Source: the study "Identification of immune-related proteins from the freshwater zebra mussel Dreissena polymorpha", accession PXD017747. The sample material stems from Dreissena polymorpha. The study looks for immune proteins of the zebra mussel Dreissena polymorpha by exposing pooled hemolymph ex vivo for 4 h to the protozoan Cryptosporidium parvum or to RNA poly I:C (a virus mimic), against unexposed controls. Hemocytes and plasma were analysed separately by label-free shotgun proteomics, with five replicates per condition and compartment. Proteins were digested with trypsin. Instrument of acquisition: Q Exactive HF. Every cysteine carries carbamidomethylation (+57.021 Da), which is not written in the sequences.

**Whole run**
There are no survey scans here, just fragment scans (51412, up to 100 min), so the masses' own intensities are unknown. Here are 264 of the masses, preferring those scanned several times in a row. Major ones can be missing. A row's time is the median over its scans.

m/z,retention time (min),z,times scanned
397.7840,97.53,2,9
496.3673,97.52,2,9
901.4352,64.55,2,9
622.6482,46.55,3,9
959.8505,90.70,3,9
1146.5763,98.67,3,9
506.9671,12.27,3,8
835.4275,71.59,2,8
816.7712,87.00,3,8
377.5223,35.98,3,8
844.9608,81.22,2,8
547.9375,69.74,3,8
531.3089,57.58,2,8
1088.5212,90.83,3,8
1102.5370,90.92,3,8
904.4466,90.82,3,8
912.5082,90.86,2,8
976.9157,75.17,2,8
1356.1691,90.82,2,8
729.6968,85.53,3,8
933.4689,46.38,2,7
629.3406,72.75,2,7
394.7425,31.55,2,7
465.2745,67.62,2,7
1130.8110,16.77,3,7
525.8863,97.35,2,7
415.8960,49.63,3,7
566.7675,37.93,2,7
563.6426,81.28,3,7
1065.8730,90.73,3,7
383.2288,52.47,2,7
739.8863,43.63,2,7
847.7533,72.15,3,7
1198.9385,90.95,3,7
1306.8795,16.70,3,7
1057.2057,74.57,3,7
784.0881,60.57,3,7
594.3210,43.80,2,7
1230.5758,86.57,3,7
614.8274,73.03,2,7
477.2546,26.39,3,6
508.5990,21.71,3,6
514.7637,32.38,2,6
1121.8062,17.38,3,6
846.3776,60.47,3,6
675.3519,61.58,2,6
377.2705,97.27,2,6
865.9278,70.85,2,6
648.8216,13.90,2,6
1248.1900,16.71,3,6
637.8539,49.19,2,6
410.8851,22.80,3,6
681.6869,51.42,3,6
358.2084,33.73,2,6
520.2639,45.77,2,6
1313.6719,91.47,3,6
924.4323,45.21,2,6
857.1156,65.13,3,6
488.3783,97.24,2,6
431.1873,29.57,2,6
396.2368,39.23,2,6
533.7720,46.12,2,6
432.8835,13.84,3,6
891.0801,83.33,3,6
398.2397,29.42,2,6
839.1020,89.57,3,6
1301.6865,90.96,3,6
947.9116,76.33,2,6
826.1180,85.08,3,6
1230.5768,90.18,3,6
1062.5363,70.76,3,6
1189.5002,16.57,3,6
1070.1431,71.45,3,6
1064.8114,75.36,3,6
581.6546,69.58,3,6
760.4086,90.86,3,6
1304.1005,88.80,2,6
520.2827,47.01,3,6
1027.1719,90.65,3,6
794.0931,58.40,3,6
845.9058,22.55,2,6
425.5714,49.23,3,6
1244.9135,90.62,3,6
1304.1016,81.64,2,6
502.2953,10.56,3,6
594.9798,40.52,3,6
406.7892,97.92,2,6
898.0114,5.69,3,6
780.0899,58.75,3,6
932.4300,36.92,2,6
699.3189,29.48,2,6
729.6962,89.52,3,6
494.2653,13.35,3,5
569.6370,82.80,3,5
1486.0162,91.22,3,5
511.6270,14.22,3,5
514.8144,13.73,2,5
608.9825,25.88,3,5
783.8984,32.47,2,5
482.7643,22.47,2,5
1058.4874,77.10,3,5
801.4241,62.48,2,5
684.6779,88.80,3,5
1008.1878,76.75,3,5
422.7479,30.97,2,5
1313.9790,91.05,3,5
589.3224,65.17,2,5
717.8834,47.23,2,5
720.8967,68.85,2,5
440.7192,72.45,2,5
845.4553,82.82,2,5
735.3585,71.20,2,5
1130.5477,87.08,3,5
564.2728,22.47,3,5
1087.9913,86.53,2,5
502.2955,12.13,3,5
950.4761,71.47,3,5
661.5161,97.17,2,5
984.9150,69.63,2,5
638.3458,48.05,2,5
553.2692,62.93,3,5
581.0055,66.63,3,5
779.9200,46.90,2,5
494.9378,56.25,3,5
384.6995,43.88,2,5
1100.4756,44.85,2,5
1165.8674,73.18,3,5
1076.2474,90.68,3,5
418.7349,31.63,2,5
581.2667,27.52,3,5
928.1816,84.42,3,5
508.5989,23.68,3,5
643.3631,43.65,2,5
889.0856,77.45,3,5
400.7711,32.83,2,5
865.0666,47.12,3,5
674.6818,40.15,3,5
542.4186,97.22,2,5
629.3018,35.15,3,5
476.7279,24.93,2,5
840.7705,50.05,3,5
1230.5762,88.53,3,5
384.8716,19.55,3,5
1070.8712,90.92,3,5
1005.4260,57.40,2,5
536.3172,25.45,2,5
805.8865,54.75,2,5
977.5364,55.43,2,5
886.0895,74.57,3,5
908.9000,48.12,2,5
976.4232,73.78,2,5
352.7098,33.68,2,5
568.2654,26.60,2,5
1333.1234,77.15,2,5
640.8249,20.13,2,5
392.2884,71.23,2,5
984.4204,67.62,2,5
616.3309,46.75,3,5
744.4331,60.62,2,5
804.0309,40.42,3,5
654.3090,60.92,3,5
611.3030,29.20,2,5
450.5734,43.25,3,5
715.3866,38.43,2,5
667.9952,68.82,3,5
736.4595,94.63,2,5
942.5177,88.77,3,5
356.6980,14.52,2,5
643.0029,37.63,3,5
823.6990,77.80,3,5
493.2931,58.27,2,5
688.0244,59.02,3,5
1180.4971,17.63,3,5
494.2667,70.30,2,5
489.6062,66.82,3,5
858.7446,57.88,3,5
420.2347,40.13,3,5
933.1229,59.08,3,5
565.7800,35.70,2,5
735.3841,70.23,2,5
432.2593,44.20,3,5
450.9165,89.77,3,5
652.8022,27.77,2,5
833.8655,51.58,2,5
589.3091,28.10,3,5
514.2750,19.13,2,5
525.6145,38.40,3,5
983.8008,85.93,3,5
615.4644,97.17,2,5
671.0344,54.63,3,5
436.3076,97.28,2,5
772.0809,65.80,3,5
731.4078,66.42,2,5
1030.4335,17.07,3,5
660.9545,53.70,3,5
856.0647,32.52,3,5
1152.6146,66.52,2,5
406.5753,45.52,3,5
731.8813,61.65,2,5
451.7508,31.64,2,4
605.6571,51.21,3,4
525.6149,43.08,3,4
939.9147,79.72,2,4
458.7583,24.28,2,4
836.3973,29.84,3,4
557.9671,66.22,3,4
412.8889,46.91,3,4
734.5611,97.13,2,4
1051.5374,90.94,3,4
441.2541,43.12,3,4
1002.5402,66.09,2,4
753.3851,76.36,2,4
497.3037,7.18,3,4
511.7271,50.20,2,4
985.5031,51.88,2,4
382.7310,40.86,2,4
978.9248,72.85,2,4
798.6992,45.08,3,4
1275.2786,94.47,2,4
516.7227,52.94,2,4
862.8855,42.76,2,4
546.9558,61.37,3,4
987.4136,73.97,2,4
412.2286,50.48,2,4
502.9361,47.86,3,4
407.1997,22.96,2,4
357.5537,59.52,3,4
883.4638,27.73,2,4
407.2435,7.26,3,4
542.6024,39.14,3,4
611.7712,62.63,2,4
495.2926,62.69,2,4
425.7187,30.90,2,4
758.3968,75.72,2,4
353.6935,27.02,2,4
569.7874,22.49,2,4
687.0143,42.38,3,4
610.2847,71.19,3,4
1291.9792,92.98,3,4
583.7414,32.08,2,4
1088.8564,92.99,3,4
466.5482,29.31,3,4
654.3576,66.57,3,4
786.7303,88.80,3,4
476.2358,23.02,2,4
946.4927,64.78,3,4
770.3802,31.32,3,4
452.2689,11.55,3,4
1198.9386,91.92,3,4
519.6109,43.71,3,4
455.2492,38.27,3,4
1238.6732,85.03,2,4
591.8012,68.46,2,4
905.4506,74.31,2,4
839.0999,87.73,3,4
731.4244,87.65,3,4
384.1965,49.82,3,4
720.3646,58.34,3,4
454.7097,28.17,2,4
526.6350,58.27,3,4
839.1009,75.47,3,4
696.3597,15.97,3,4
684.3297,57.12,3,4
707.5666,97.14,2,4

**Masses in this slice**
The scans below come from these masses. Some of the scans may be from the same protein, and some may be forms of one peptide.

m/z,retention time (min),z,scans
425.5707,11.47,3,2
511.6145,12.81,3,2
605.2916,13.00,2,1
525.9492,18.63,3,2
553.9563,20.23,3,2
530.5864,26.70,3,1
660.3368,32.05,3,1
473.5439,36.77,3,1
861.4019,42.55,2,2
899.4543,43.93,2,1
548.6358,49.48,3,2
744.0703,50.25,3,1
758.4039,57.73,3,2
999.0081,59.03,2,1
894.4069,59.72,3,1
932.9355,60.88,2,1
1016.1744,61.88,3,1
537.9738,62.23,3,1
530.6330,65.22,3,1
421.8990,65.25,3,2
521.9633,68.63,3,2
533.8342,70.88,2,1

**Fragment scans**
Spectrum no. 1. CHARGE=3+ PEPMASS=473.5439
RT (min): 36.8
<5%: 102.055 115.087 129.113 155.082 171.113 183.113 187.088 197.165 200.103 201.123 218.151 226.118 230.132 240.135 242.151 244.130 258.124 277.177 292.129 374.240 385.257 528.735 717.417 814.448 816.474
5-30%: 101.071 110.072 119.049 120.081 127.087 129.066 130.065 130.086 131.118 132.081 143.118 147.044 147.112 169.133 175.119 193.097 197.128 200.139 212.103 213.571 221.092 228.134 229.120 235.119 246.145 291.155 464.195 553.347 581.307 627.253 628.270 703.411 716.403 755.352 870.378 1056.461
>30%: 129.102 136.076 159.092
Proposed sequence: YGAAWDKYCER
Conf.: 0.99
Alternative assignments: none
Peak labels:
175.119: y1
464.195: y3
627.253: y4
755.352: y5
870.378: y6
1056.461: y7
528.735: y7(2+)
628.270: y10(2+)
221.092: b2
292.129: b3
193.097: a2
200.103: GAA internal
102.055: imm(E)
129.113: imm(R)
136.076: imm(Y)
159.092: imm(W)

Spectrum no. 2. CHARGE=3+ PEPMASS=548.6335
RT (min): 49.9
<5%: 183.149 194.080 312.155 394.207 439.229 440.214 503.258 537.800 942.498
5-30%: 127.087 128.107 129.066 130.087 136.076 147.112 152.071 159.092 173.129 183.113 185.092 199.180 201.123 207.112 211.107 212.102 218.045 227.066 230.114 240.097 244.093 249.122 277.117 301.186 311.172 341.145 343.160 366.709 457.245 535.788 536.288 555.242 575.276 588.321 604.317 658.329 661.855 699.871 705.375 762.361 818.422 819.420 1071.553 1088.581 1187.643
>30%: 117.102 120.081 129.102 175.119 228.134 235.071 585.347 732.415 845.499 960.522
Proposed sequence: VQQTVQDLFGRAPGK
Conf.: 0.99
Alternative assignments: none
Peak labels:
147.112: y1
301.186: y3
585.347: y6
732.415: y7
366.709: y7(2+)
845.499: y8
960.522: y9
1088.581: y10
1187.643: y11
228.134: b2
457.245: b4
129.102: y1-18
130.087: y1-17
1071.553: y10-17
535.788: y10-18(2+)
536.288: y10-17(2+)
699.871: y13-18(2+)
211.107: b2-17
439.229: b4-18
440.214: b4-17
173.129: TV-28 internal
183.113: TV-18 internal
201.123: TV internal
212.102: QT-18 internal
230.114: QT internal
244.093: QD internal
343.160: VQD internal
120.081: imm(F)

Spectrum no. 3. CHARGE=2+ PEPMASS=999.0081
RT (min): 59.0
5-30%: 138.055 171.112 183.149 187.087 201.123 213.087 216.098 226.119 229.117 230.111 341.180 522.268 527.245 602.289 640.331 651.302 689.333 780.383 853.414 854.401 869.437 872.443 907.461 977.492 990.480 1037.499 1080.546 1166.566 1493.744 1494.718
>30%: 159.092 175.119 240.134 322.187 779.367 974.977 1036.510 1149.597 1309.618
Proposed sequence: no confident match

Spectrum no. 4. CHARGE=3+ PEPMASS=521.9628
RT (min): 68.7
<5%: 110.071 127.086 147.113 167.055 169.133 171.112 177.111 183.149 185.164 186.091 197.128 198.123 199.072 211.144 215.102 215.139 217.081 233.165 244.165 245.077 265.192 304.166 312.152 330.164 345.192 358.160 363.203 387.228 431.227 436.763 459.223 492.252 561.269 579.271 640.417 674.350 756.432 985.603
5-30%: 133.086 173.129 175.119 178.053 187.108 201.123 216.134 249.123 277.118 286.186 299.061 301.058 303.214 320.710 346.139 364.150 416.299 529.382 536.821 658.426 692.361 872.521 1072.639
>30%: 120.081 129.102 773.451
Proposed sequence: SKFESLVDELIKR
Conf.: 0.99
Alternative assignments: none
Peak labels:
175.119: y1
303.214: y2
416.299: y3
529.382: y4
265.192: y4(2+)
658.426: y5
773.451: y6
387.228: y6(2+)
872.521: y7
436.763: y7(2+)
985.603: y8
1072.639: y9
536.821: y9(2+)
216.134: b2
363.203: b3
579.271: b5
692.361: b6
286.186: y2-17
640.417: y5-18
320.710: y5-18(2+)
198.123: b2-18
345.192: b3-18
561.269: b5-18
674.350: b6-18
173.129: SL-28 internal
187.108: VD-28 internal
199.072: ES-18 internal
201.123: SL internal
215.102: VD internal
217.081: ES internal
245.077: DE internal
249.123: FE-28 internal
277.118: FE internal
312.152: ESL-18 internal
330.164: ESL internal
346.139: FES-18 internal
358.160: DEL internal
364.150: FES internal
120.081: imm(F)

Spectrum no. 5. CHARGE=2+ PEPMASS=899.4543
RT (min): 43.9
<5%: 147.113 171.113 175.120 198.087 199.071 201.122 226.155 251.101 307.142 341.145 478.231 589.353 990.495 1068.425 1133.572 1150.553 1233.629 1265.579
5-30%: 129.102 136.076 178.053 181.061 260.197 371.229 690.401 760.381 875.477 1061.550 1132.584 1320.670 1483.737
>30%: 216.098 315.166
Proposed sequence: SQVYSTAADGQTTVEIK
Conf.: 0.90
Alternative assignments: none
Peak labels:
147.113: y1
260.197: y2
589.353: y5
690.401: y6
875.477: y8
990.495: y9
1061.550: y10
1132.584: y11
1233.629: y12
1320.670: y13
1483.737: y14
216.098: b2
315.166: b3
478.231: b4
129.102: y1-18
371.229: y3-18
198.087: b2-18
199.071: b2-17
201.122: TV internal
251.101: YS internal
136.076: imm(Y)

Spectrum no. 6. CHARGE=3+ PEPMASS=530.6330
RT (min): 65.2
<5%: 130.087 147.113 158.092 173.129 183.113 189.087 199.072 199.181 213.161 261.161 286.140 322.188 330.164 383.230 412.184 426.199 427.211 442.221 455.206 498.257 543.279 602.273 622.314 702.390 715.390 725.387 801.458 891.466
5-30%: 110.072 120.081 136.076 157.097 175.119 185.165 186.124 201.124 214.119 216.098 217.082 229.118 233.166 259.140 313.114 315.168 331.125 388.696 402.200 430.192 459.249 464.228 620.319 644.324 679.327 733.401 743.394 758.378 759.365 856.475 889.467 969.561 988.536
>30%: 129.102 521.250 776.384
Proposed sequence: KTDIGEVLLVGGMTR isolated at M+1
Conf.: 0.99
Alternative assignments: none
Peak labels:
175.119: y1
464.228: y4
521.250: y5
620.319: y6
733.401: y7
644.324: b6
743.394: b7
856.475: b8
969.561: b9
158.092: y1-17
259.140: y2-17
715.390: y7-18
498.257: b5-17
725.387: b7-18
214.119: VGG internal
286.140: DIG internal
330.164: TDI internal

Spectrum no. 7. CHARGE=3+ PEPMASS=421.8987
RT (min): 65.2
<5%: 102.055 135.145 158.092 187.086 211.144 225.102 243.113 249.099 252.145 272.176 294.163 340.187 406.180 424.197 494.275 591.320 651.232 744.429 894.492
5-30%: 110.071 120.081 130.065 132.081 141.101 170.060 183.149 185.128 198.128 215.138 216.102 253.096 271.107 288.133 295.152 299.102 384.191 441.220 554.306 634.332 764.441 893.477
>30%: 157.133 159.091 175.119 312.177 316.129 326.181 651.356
Proposed sequence: ALWEIPLEHR
Conf.: 0.99
Alternative assignments: none
Peak labels:
175.119: y1
312.177: y2
441.220: y3
554.306: y4
651.356: y5
326.181: y5(2+)
764.441: y6
893.477: y7
185.128: b2
158.092: y1-17
295.152: y2-17
424.197: y3-17
634.332: y5-17
157.133: a2
183.149: IP-28 internal
211.144: IP internal
288.133: WE-28 internal
316.129: WE internal
340.187: EIP internal
102.055: imm(E)
110.071: imm(H)
159.091: imm(W)

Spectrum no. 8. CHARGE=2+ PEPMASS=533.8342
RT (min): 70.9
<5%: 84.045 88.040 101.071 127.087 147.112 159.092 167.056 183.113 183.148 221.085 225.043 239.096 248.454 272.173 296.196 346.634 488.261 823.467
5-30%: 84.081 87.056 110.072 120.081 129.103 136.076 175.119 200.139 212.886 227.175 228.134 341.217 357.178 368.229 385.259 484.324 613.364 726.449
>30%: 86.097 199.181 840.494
Proposed sequence: LLNIEVPLR
Conf.: 0.99
Alternative assignments: none
Peak labels:
175.119: y1
385.259: y3
484.324: y4
613.364: y5
726.449: y6
840.494: y7
227.175: b2
341.217: b3
368.229: y3-17
823.467: y7-17
199.181: a2
200.139: LN-28 internal
228.134: LN internal
357.178: NIE internal
84.045: imm(E-18)
86.097: imm(L/I)
87.056: imm(N)

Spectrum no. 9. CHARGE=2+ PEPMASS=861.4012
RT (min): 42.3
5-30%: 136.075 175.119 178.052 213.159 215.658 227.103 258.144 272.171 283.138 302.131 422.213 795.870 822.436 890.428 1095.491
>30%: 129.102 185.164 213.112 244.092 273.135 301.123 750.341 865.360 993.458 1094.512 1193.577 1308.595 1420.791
Proposed sequence: DQGIDVTKDNMAMQR
Conf.: 0.99
Alternative assignments: none
Peak labels:
175.119: y1
750.341: y6
865.360: y7
993.458: y8
1094.512: y9
1193.577: y10
1308.595: y11
244.092: b2

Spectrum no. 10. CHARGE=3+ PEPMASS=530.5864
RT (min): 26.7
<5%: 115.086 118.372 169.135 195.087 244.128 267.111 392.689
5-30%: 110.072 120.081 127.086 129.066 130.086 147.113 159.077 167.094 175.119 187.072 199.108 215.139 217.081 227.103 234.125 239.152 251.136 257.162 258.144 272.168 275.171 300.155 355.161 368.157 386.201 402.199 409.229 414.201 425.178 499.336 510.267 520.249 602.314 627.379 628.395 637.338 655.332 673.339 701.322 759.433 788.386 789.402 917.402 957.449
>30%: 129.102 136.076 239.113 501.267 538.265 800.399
Proposed sequence: THEGLYTDATPEQK
Conf.: 0.99
Alternative assignments: none
Peak labels:
147.113: y1
275.171: y2
501.267: y4
251.136: y4(2+)
602.314: y5
788.386: y7
239.113: b2
368.157: b3
425.178: b4
538.265: b5
701.322: b6
917.402: b8
129.102: y1-18
130.086: y1-17
257.162: y2-18
258.144: y2-17
386.201: y3-18
655.332: y6-18
520.249: b5-18
392.689: b7-18(2+)
510.267: a5
159.077: EG-28 internal
187.072: EG internal
199.108: TP internal
217.081: TD internal
227.103: PE internal
267.111: HE internal
300.155: EGL internal
355.161: PEQ internal
110.072: imm(H)
136.076: imm(Y)

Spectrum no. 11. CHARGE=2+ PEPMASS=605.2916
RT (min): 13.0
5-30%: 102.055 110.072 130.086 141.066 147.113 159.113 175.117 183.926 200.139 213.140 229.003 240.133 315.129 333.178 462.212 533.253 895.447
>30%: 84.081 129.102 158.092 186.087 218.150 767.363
Proposed sequence: NAEKYAAEDAK
Conf.: 0.99
Alternative assignments: none
Peak labels:
147.113: y1
218.150: y2
333.178: y3
462.212: y4
533.253: y5
767.363: y7
895.447: y8
186.087: b2
315.129: b3
129.102: y1-18
130.086: y1-17
200.139: y2-18
158.092: a2
84.081: imm(K-17)
102.055: imm(E)

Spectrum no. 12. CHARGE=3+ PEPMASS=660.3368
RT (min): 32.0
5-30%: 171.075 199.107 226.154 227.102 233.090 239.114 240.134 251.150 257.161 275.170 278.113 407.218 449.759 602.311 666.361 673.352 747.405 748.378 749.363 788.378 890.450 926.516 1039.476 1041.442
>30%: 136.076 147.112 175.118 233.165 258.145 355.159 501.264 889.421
Proposed sequence: FIKTHEGLYTDATPEQK isolated at M+1
Conf.: 0.99
Alternative assignments: none
Peak labels:
147.112: y1
275.170: y2
501.264: y4
602.311: y5
673.352: y6
788.378: y7
889.421: y8
407.218: b7(2+)
926.516: b8
257.161: y2-18
258.145: y2-17
233.165: a2
199.107: TP internal
227.102: PE internal
239.114: TH internal
355.159: PEQ internal
136.076: imm(Y)

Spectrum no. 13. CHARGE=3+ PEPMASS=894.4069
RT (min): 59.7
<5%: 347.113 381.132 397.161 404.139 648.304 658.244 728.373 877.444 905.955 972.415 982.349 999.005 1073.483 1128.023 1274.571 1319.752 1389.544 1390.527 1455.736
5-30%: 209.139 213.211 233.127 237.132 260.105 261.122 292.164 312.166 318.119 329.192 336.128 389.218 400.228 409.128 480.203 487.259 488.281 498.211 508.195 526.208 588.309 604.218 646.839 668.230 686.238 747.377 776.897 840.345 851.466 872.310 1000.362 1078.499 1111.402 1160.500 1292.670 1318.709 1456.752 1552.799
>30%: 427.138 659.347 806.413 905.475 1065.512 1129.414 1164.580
Proposed sequence: ECHVCWGAEPYKVCVFATSAPGR
Conf.: 0.75
Alternative assignments: other (prob. 0.25)
Peak labels:
329.192: y3
400.228: y4
487.259: y5
588.309: y6
659.347: y7
806.413: y8
905.475: y9
1065.512: y10
1164.580: y11
1292.670: y12
646.839: y12(2+)
1455.736: y13
728.373: y13(2+)
1552.799: y14
776.897: y14(2+)
1078.499: y19(2+)
1128.023: y20(2+)
427.138: b3
526.208: b4
686.238: b5
872.310: b6
1000.362: b8
1129.414: b9
1389.544: b11
312.166: y3-17
409.128: b3-18
508.195: b4-18
668.230: b5-18
982.349: b8-18
1111.402: b9-18
498.211: a4
658.244: a5
209.139: HV-28 internal
233.127: PY-28 internal
237.132: HV internal
260.105: VC internal
261.122: PY internal
292.164: YK internal
347.113: CW internal
389.218: PYK internal
397.161: CHV internal
404.139: CWG internal
488.281: PYKV internal

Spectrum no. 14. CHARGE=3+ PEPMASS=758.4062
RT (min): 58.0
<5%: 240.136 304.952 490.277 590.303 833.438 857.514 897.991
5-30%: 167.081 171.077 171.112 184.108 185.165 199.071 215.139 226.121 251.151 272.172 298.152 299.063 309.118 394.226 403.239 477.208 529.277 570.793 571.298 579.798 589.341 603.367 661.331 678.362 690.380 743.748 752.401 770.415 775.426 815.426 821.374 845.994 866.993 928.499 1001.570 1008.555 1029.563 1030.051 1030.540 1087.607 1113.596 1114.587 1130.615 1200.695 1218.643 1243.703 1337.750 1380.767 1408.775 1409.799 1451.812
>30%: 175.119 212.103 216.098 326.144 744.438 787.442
Proposed sequence: TNPNNPALAHLETIPTSVGK[Carbamyl]R
Conf.: 0.85
Alternative assignments: other (prob. 0.15)
Peak labels:
175.119: y1
403.239: y3
589.341: y5
690.380: y6
787.442: y7
394.226: y7(2+)
1001.570: y9
1130.615: y10
1243.703: y11
1380.767: y12
1451.812: y13
866.993: y16(2+)
1029.563: y19(2+)
216.098: b2
770.415: y7-17
1113.596: y10-17
199.071: b2-17
752.401: precursor-18(3+)
184.108: NP-28 internal
212.103: NP internal
215.139: TI internal
251.151: HL internal
326.144: NPN internal
490.277: PALAH internal

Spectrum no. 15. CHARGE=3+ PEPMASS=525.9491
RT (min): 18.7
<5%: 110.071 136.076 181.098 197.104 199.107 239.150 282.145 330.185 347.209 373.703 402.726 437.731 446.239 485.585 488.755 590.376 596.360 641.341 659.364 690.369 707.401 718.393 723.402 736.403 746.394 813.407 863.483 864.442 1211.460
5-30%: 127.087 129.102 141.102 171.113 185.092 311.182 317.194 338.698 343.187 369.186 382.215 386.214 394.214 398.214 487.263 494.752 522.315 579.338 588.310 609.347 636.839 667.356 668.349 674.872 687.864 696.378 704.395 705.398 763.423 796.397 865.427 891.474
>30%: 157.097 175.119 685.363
Proposed sequence: SPGRPPK[Carbamyl]QPTTPNR
Conf.: 0.90
Alternative assignments: none
Peak labels:
175.119: y1
386.214: y3
487.263: y4
588.310: y5
685.363: y6
343.187: y6(2+)
696.378: y12(2+)
185.092: b2
398.214: b4
763.423: b7
382.215: b7(2+)
891.474: b8
446.239: b8(2+)
369.186: y3-17
667.356: y6-18
796.397: y7-17
659.364: y11-17(2+)
687.864: y12-17(2+)
736.403: y13-17(2+)
746.394: b7-17
373.703: b7-17(2+)
437.731: b8-17(2+)
157.097: a2
863.483: a8
171.113: PT-28 internal
181.098: PT-18 internal
199.107: PT internal
311.182: PGR internal
522.315: RPPK[Carbamyl] internal

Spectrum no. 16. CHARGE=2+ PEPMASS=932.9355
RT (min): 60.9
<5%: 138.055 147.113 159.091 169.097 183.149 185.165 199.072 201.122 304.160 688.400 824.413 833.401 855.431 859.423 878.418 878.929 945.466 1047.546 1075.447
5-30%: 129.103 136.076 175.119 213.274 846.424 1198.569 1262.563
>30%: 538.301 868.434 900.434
Proposed sequence: unknown

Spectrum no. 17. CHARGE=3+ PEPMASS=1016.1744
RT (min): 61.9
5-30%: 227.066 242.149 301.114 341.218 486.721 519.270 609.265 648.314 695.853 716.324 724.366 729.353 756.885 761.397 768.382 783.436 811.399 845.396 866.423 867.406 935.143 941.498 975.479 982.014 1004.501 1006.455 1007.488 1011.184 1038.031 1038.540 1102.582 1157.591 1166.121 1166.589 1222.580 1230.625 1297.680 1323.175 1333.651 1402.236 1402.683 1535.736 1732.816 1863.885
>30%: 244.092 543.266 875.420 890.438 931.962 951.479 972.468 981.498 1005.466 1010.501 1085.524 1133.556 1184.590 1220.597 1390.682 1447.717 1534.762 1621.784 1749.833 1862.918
Proposed sequence: DQGTGKEQQIVIQSSGGLSKDEIENMVR
Conf.: 0.99
Alternative assignments: none
Peak labels:
519.270: y4
648.314: y5
761.397: y6
890.438: y7
1005.466: y8
1133.556: y9
1220.597: y10
1390.682: y12
695.853: y12(2+)
1447.717: y13
724.366: y13(2+)
1534.762: y14
1621.784: y15
811.399: y15(2+)
1749.833: y16
875.420: y16(2+)
1862.918: y17
931.962: y17(2+)
981.498: y18(2+)
1038.031: y19(2+)
1166.121: y21(2+)
1230.625: y22(2+)
1323.175: y24(2+)
1402.236: y26(2+)
935.143: y26(3+)
244.092: b2
301.114: b3
716.324: b7
486.721: b9(2+)
1085.524: b10
543.266: b10(2+)
1184.590: b11
1297.680: b12
756.885: b14(2+)
1732.816: y16-17
866.423: y16-18(2+)
1157.591: y21-17(2+)
227.066: b2-17
1166.589: b11-18
1010.501: precursor-17(3+)
242.149: QI internal
341.218: QIV internal
1038.540: y19(2+) M+1

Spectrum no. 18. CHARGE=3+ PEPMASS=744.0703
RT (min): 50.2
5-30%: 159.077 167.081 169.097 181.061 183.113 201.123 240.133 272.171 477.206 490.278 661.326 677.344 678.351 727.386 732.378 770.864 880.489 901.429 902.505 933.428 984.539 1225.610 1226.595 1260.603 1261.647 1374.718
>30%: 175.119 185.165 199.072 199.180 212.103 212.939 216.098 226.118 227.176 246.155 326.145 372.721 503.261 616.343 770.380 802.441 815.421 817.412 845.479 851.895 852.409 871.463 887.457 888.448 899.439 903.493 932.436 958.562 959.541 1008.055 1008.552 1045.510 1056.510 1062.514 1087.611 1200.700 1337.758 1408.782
Relative to scan 14, this peptide measures about 43.01 Da lighter. The peaks in common include that scan's b2 and y1. Shifted by that mass, divided by the ion's charge: that scan's y7(2+) to 372.721, y9 to 958.562, y10 to 1087.611, y11 to 1200.700, y12 to 1337.758.
Proposed sequence: TNPNNPALAHLETIPTSVGKR
Conf.: 0.99
Alternative assignments: none
Peak labels:
175.119: y1
372.721: y7(2+)
958.562: y9
1087.611: y10
1200.700: y11
1337.758: y12
1408.782: y13
845.479: y16(2+)
902.505: y17(2+)
959.541: y18(2+)
1008.055: y19(2+)
216.098: b2
199.072: b2-17
678.351: b13-18(2+)
326.145: NPN internal
490.278: PALAH internal
1008.552: y19(2+) M+1

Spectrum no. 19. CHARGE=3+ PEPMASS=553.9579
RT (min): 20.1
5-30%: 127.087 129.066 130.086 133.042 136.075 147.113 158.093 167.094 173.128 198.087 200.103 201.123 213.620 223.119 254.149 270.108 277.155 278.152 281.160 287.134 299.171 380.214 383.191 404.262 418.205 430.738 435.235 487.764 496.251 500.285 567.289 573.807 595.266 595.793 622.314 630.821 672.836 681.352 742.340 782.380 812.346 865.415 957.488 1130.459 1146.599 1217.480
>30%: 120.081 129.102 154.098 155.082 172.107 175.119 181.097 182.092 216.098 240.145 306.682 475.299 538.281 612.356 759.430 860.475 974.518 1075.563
Proposed sequence: QAVTNATNTFHATKR
Conf.: 0.99
Alternative assignments: none
Peak labels:
175.119: y1
404.262: y3
475.299: y4
612.356: y5
306.682: y5(2+)
759.430: y6
380.214: y6(2+)
860.475: y7
430.738: y7(2+)
974.518: y8
487.764: y8(2+)
1075.563: y9
538.281: y9(2+)
1146.599: y10
573.807: y10(2+)
630.821: y11(2+)
681.352: y12(2+)
200.103: b2
299.171: b3
158.093: y1-17
957.488: y8-17
622.314: y11-17(2+)
672.836: y12-17(2+)
182.092: b2-18
281.160: b3-18
383.191: b4-17
496.251: b5-18
567.289: b6-18
782.380: b8-18
172.107: a2
173.128: VT-28 internal
198.087: TN-18 internal
201.123: VT internal
216.098: TN internal
287.134: TNA internal
120.081: imm(F)

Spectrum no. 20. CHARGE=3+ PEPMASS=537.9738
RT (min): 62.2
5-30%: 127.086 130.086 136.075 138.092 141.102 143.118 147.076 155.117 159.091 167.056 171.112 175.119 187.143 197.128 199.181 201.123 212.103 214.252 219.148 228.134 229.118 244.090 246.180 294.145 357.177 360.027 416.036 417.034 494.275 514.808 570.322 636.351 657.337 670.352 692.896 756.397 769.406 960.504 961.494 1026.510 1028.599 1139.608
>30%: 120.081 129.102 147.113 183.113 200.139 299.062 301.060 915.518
Proposed sequence: NLLDQLGGKQDALVK
Conf.: 0.90
Alternative assignments: none
Peak labels:
147.113: y1
246.180: y2
915.518: y9
1028.599: y10
514.808: y10(2+)
636.351: y12(2+)
692.896: y13(2+)
228.134: b2
129.102: y1-18
130.086: y1-17
570.322: y11-17(2+)
200.139: a2
357.177: LDQ internal

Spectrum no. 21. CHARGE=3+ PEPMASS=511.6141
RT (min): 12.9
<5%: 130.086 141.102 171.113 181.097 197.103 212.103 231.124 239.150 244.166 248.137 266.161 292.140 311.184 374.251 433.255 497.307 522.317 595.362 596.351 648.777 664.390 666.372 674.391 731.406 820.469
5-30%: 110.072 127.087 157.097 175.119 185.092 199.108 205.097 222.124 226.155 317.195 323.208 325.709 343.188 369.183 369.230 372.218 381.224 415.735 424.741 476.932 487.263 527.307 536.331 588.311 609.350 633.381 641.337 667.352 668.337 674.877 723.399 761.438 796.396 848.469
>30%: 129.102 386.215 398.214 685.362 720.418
Relative to scan 15, this peptide measures about 43.01 Da lighter. The peaks in common include that scan's b2, b4, y1, y3, y4, y5, y6 and y6(2+). Moved by the same mass, divided by the ion's charge: scan 15's b7 to 720.418, b8 to 848.469, b8(2+) to 424.741, y12(2+) to 674.877.
Proposed sequence: SPGRPPKQPTTPNR
Conf.: 0.99
Alternative assignments: none
Peak labels:
175.119: y1
386.215: y3
487.263: y4
588.311: y5
685.362: y6
343.188: y6(2+)
674.877: y12(2+)
723.399: y13(2+)
185.092: b2
398.214: b4
248.137: b5(2+)
720.418: b7
848.469: b8
424.741: b8(2+)
369.183: y3-17
667.352: y6-18
668.337: y6-17
796.396: y7-17
415.735: b8-18(2+)
157.097: a2
171.113: PT-28 internal
181.097: PT-18 internal
199.108: PT internal
212.103: PN internal
226.155: PK internal
311.184: PGR internal
323.208: PPK internal
633.381: PGRPPK internal

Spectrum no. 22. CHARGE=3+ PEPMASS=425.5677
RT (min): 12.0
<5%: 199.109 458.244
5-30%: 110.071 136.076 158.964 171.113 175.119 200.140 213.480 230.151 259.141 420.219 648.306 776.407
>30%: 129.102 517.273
Proposed sequence: AKTPTKMPTGSR
Conf.: 0.99
Alternative assignments: none
Peak labels:
175.119: y1
420.219: y4
517.273: y5
259.141: y5(2+)
648.306: y6
776.407: y7
200.140: b2
458.244: PTKM internal

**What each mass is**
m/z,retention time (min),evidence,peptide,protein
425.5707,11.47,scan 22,AKTPTKMPTGSR,Delta(14)-sterol reductase (A0A9D4QYK9)
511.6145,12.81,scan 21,SPGRPPKQPTTPNR,Delta(14)-sterol reductase (A0A9D4QYK9)
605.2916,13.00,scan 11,NAEKYAAEDAK,Uncharacterized protein (A0A9D4EY43)
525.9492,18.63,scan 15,SPGRPPK[Carbamyl]QPTTPNR,Delta(14)-sterol reductase (A0A9D4QYK9)
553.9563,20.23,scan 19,QAVTNATNTFHATKR,Uncharacterized protein (A0A9D4EY43)
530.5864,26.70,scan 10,THEGLYTDATPEQK,Complex I-49kD (A0A9D4C1B5)
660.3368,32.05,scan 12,FIKTHEGLYTDATPEQK isolated at M+1,Complex I-49kD (A0A9D4C1B5)
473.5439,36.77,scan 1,YGAAWDKYCER,Delta(14)-sterol reductase (A0A9D4QYK9)
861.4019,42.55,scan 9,DQGIDVTKDNMAMQR,Uncharacterized protein (A0A9D4EY43)
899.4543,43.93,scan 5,SQVYSTAADGQTTVEIK,Uncharacterized protein (A0A9D4EY43)
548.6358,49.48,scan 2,VQQTVQDLFGRAPGK,Uncharacterized protein (A0A9D4EY43)
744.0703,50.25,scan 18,TNPNNPALAHLETIPTSVGKR,Delta(14)-sterol reductase (A0A9D4QYK9)
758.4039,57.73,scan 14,TNPNNPALAHLETIPTSVGK[Carbamyl]R,Delta(14)-sterol reductase (A0A9D4QYK9)
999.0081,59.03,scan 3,unknown,-
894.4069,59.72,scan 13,ECHVCWGAEPYKVCVFATSAPGR (uncertain),-
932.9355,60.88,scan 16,unknown,-
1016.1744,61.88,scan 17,DQGTGKEQQIVIQSSGGLSKDEIENMVR,Uncharacterized protein (A0A9D4EY43)
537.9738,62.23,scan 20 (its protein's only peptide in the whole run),NLLDQLGGKQDALVK,GPI transamidase component PIG-S (A0A9D4F096) (rests on one peptide)
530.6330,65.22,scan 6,KTDIGEVLLVGGMTR isolated at M+1,Uncharacterized protein (A0A9D4EY43)
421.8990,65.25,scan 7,ALWEIPLEHR,Complex I-49kD (A0A9D4C1B5)
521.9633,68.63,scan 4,SKFESLVDELIKR,Uncharacterized protein (A0A9D4EY43)
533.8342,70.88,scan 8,LLNIEVPLR,Complex I-49kD (A0A9D4C1B5)

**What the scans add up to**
- Scans 1, 14, 15, 18, 21 and 22: 4 peptides of Delta(14)-sterol reductase (DPMN_089177, A0A9D4QYK9). These scans cover residues 32-57, 424-444 and 506-516 of its 526 residues.
- Scans 2, 4, 5, 6, 9, 11, 17 and 19: 8 peptides of Uncharacterized protein (DPMN_167084, A0A9D4EY43). These scans cover residues 110-124, 295-309, 351-363, 379-393, 397-411, 471-487 and 538-576 of its 686 residues.
- Scans 7, 8, 10 and 12: 4 peptides of Complex I-49kD (DPMN_058193, A0A9D4C1B5). These scans cover residues 46-72 and 162-170 of its 467 residues.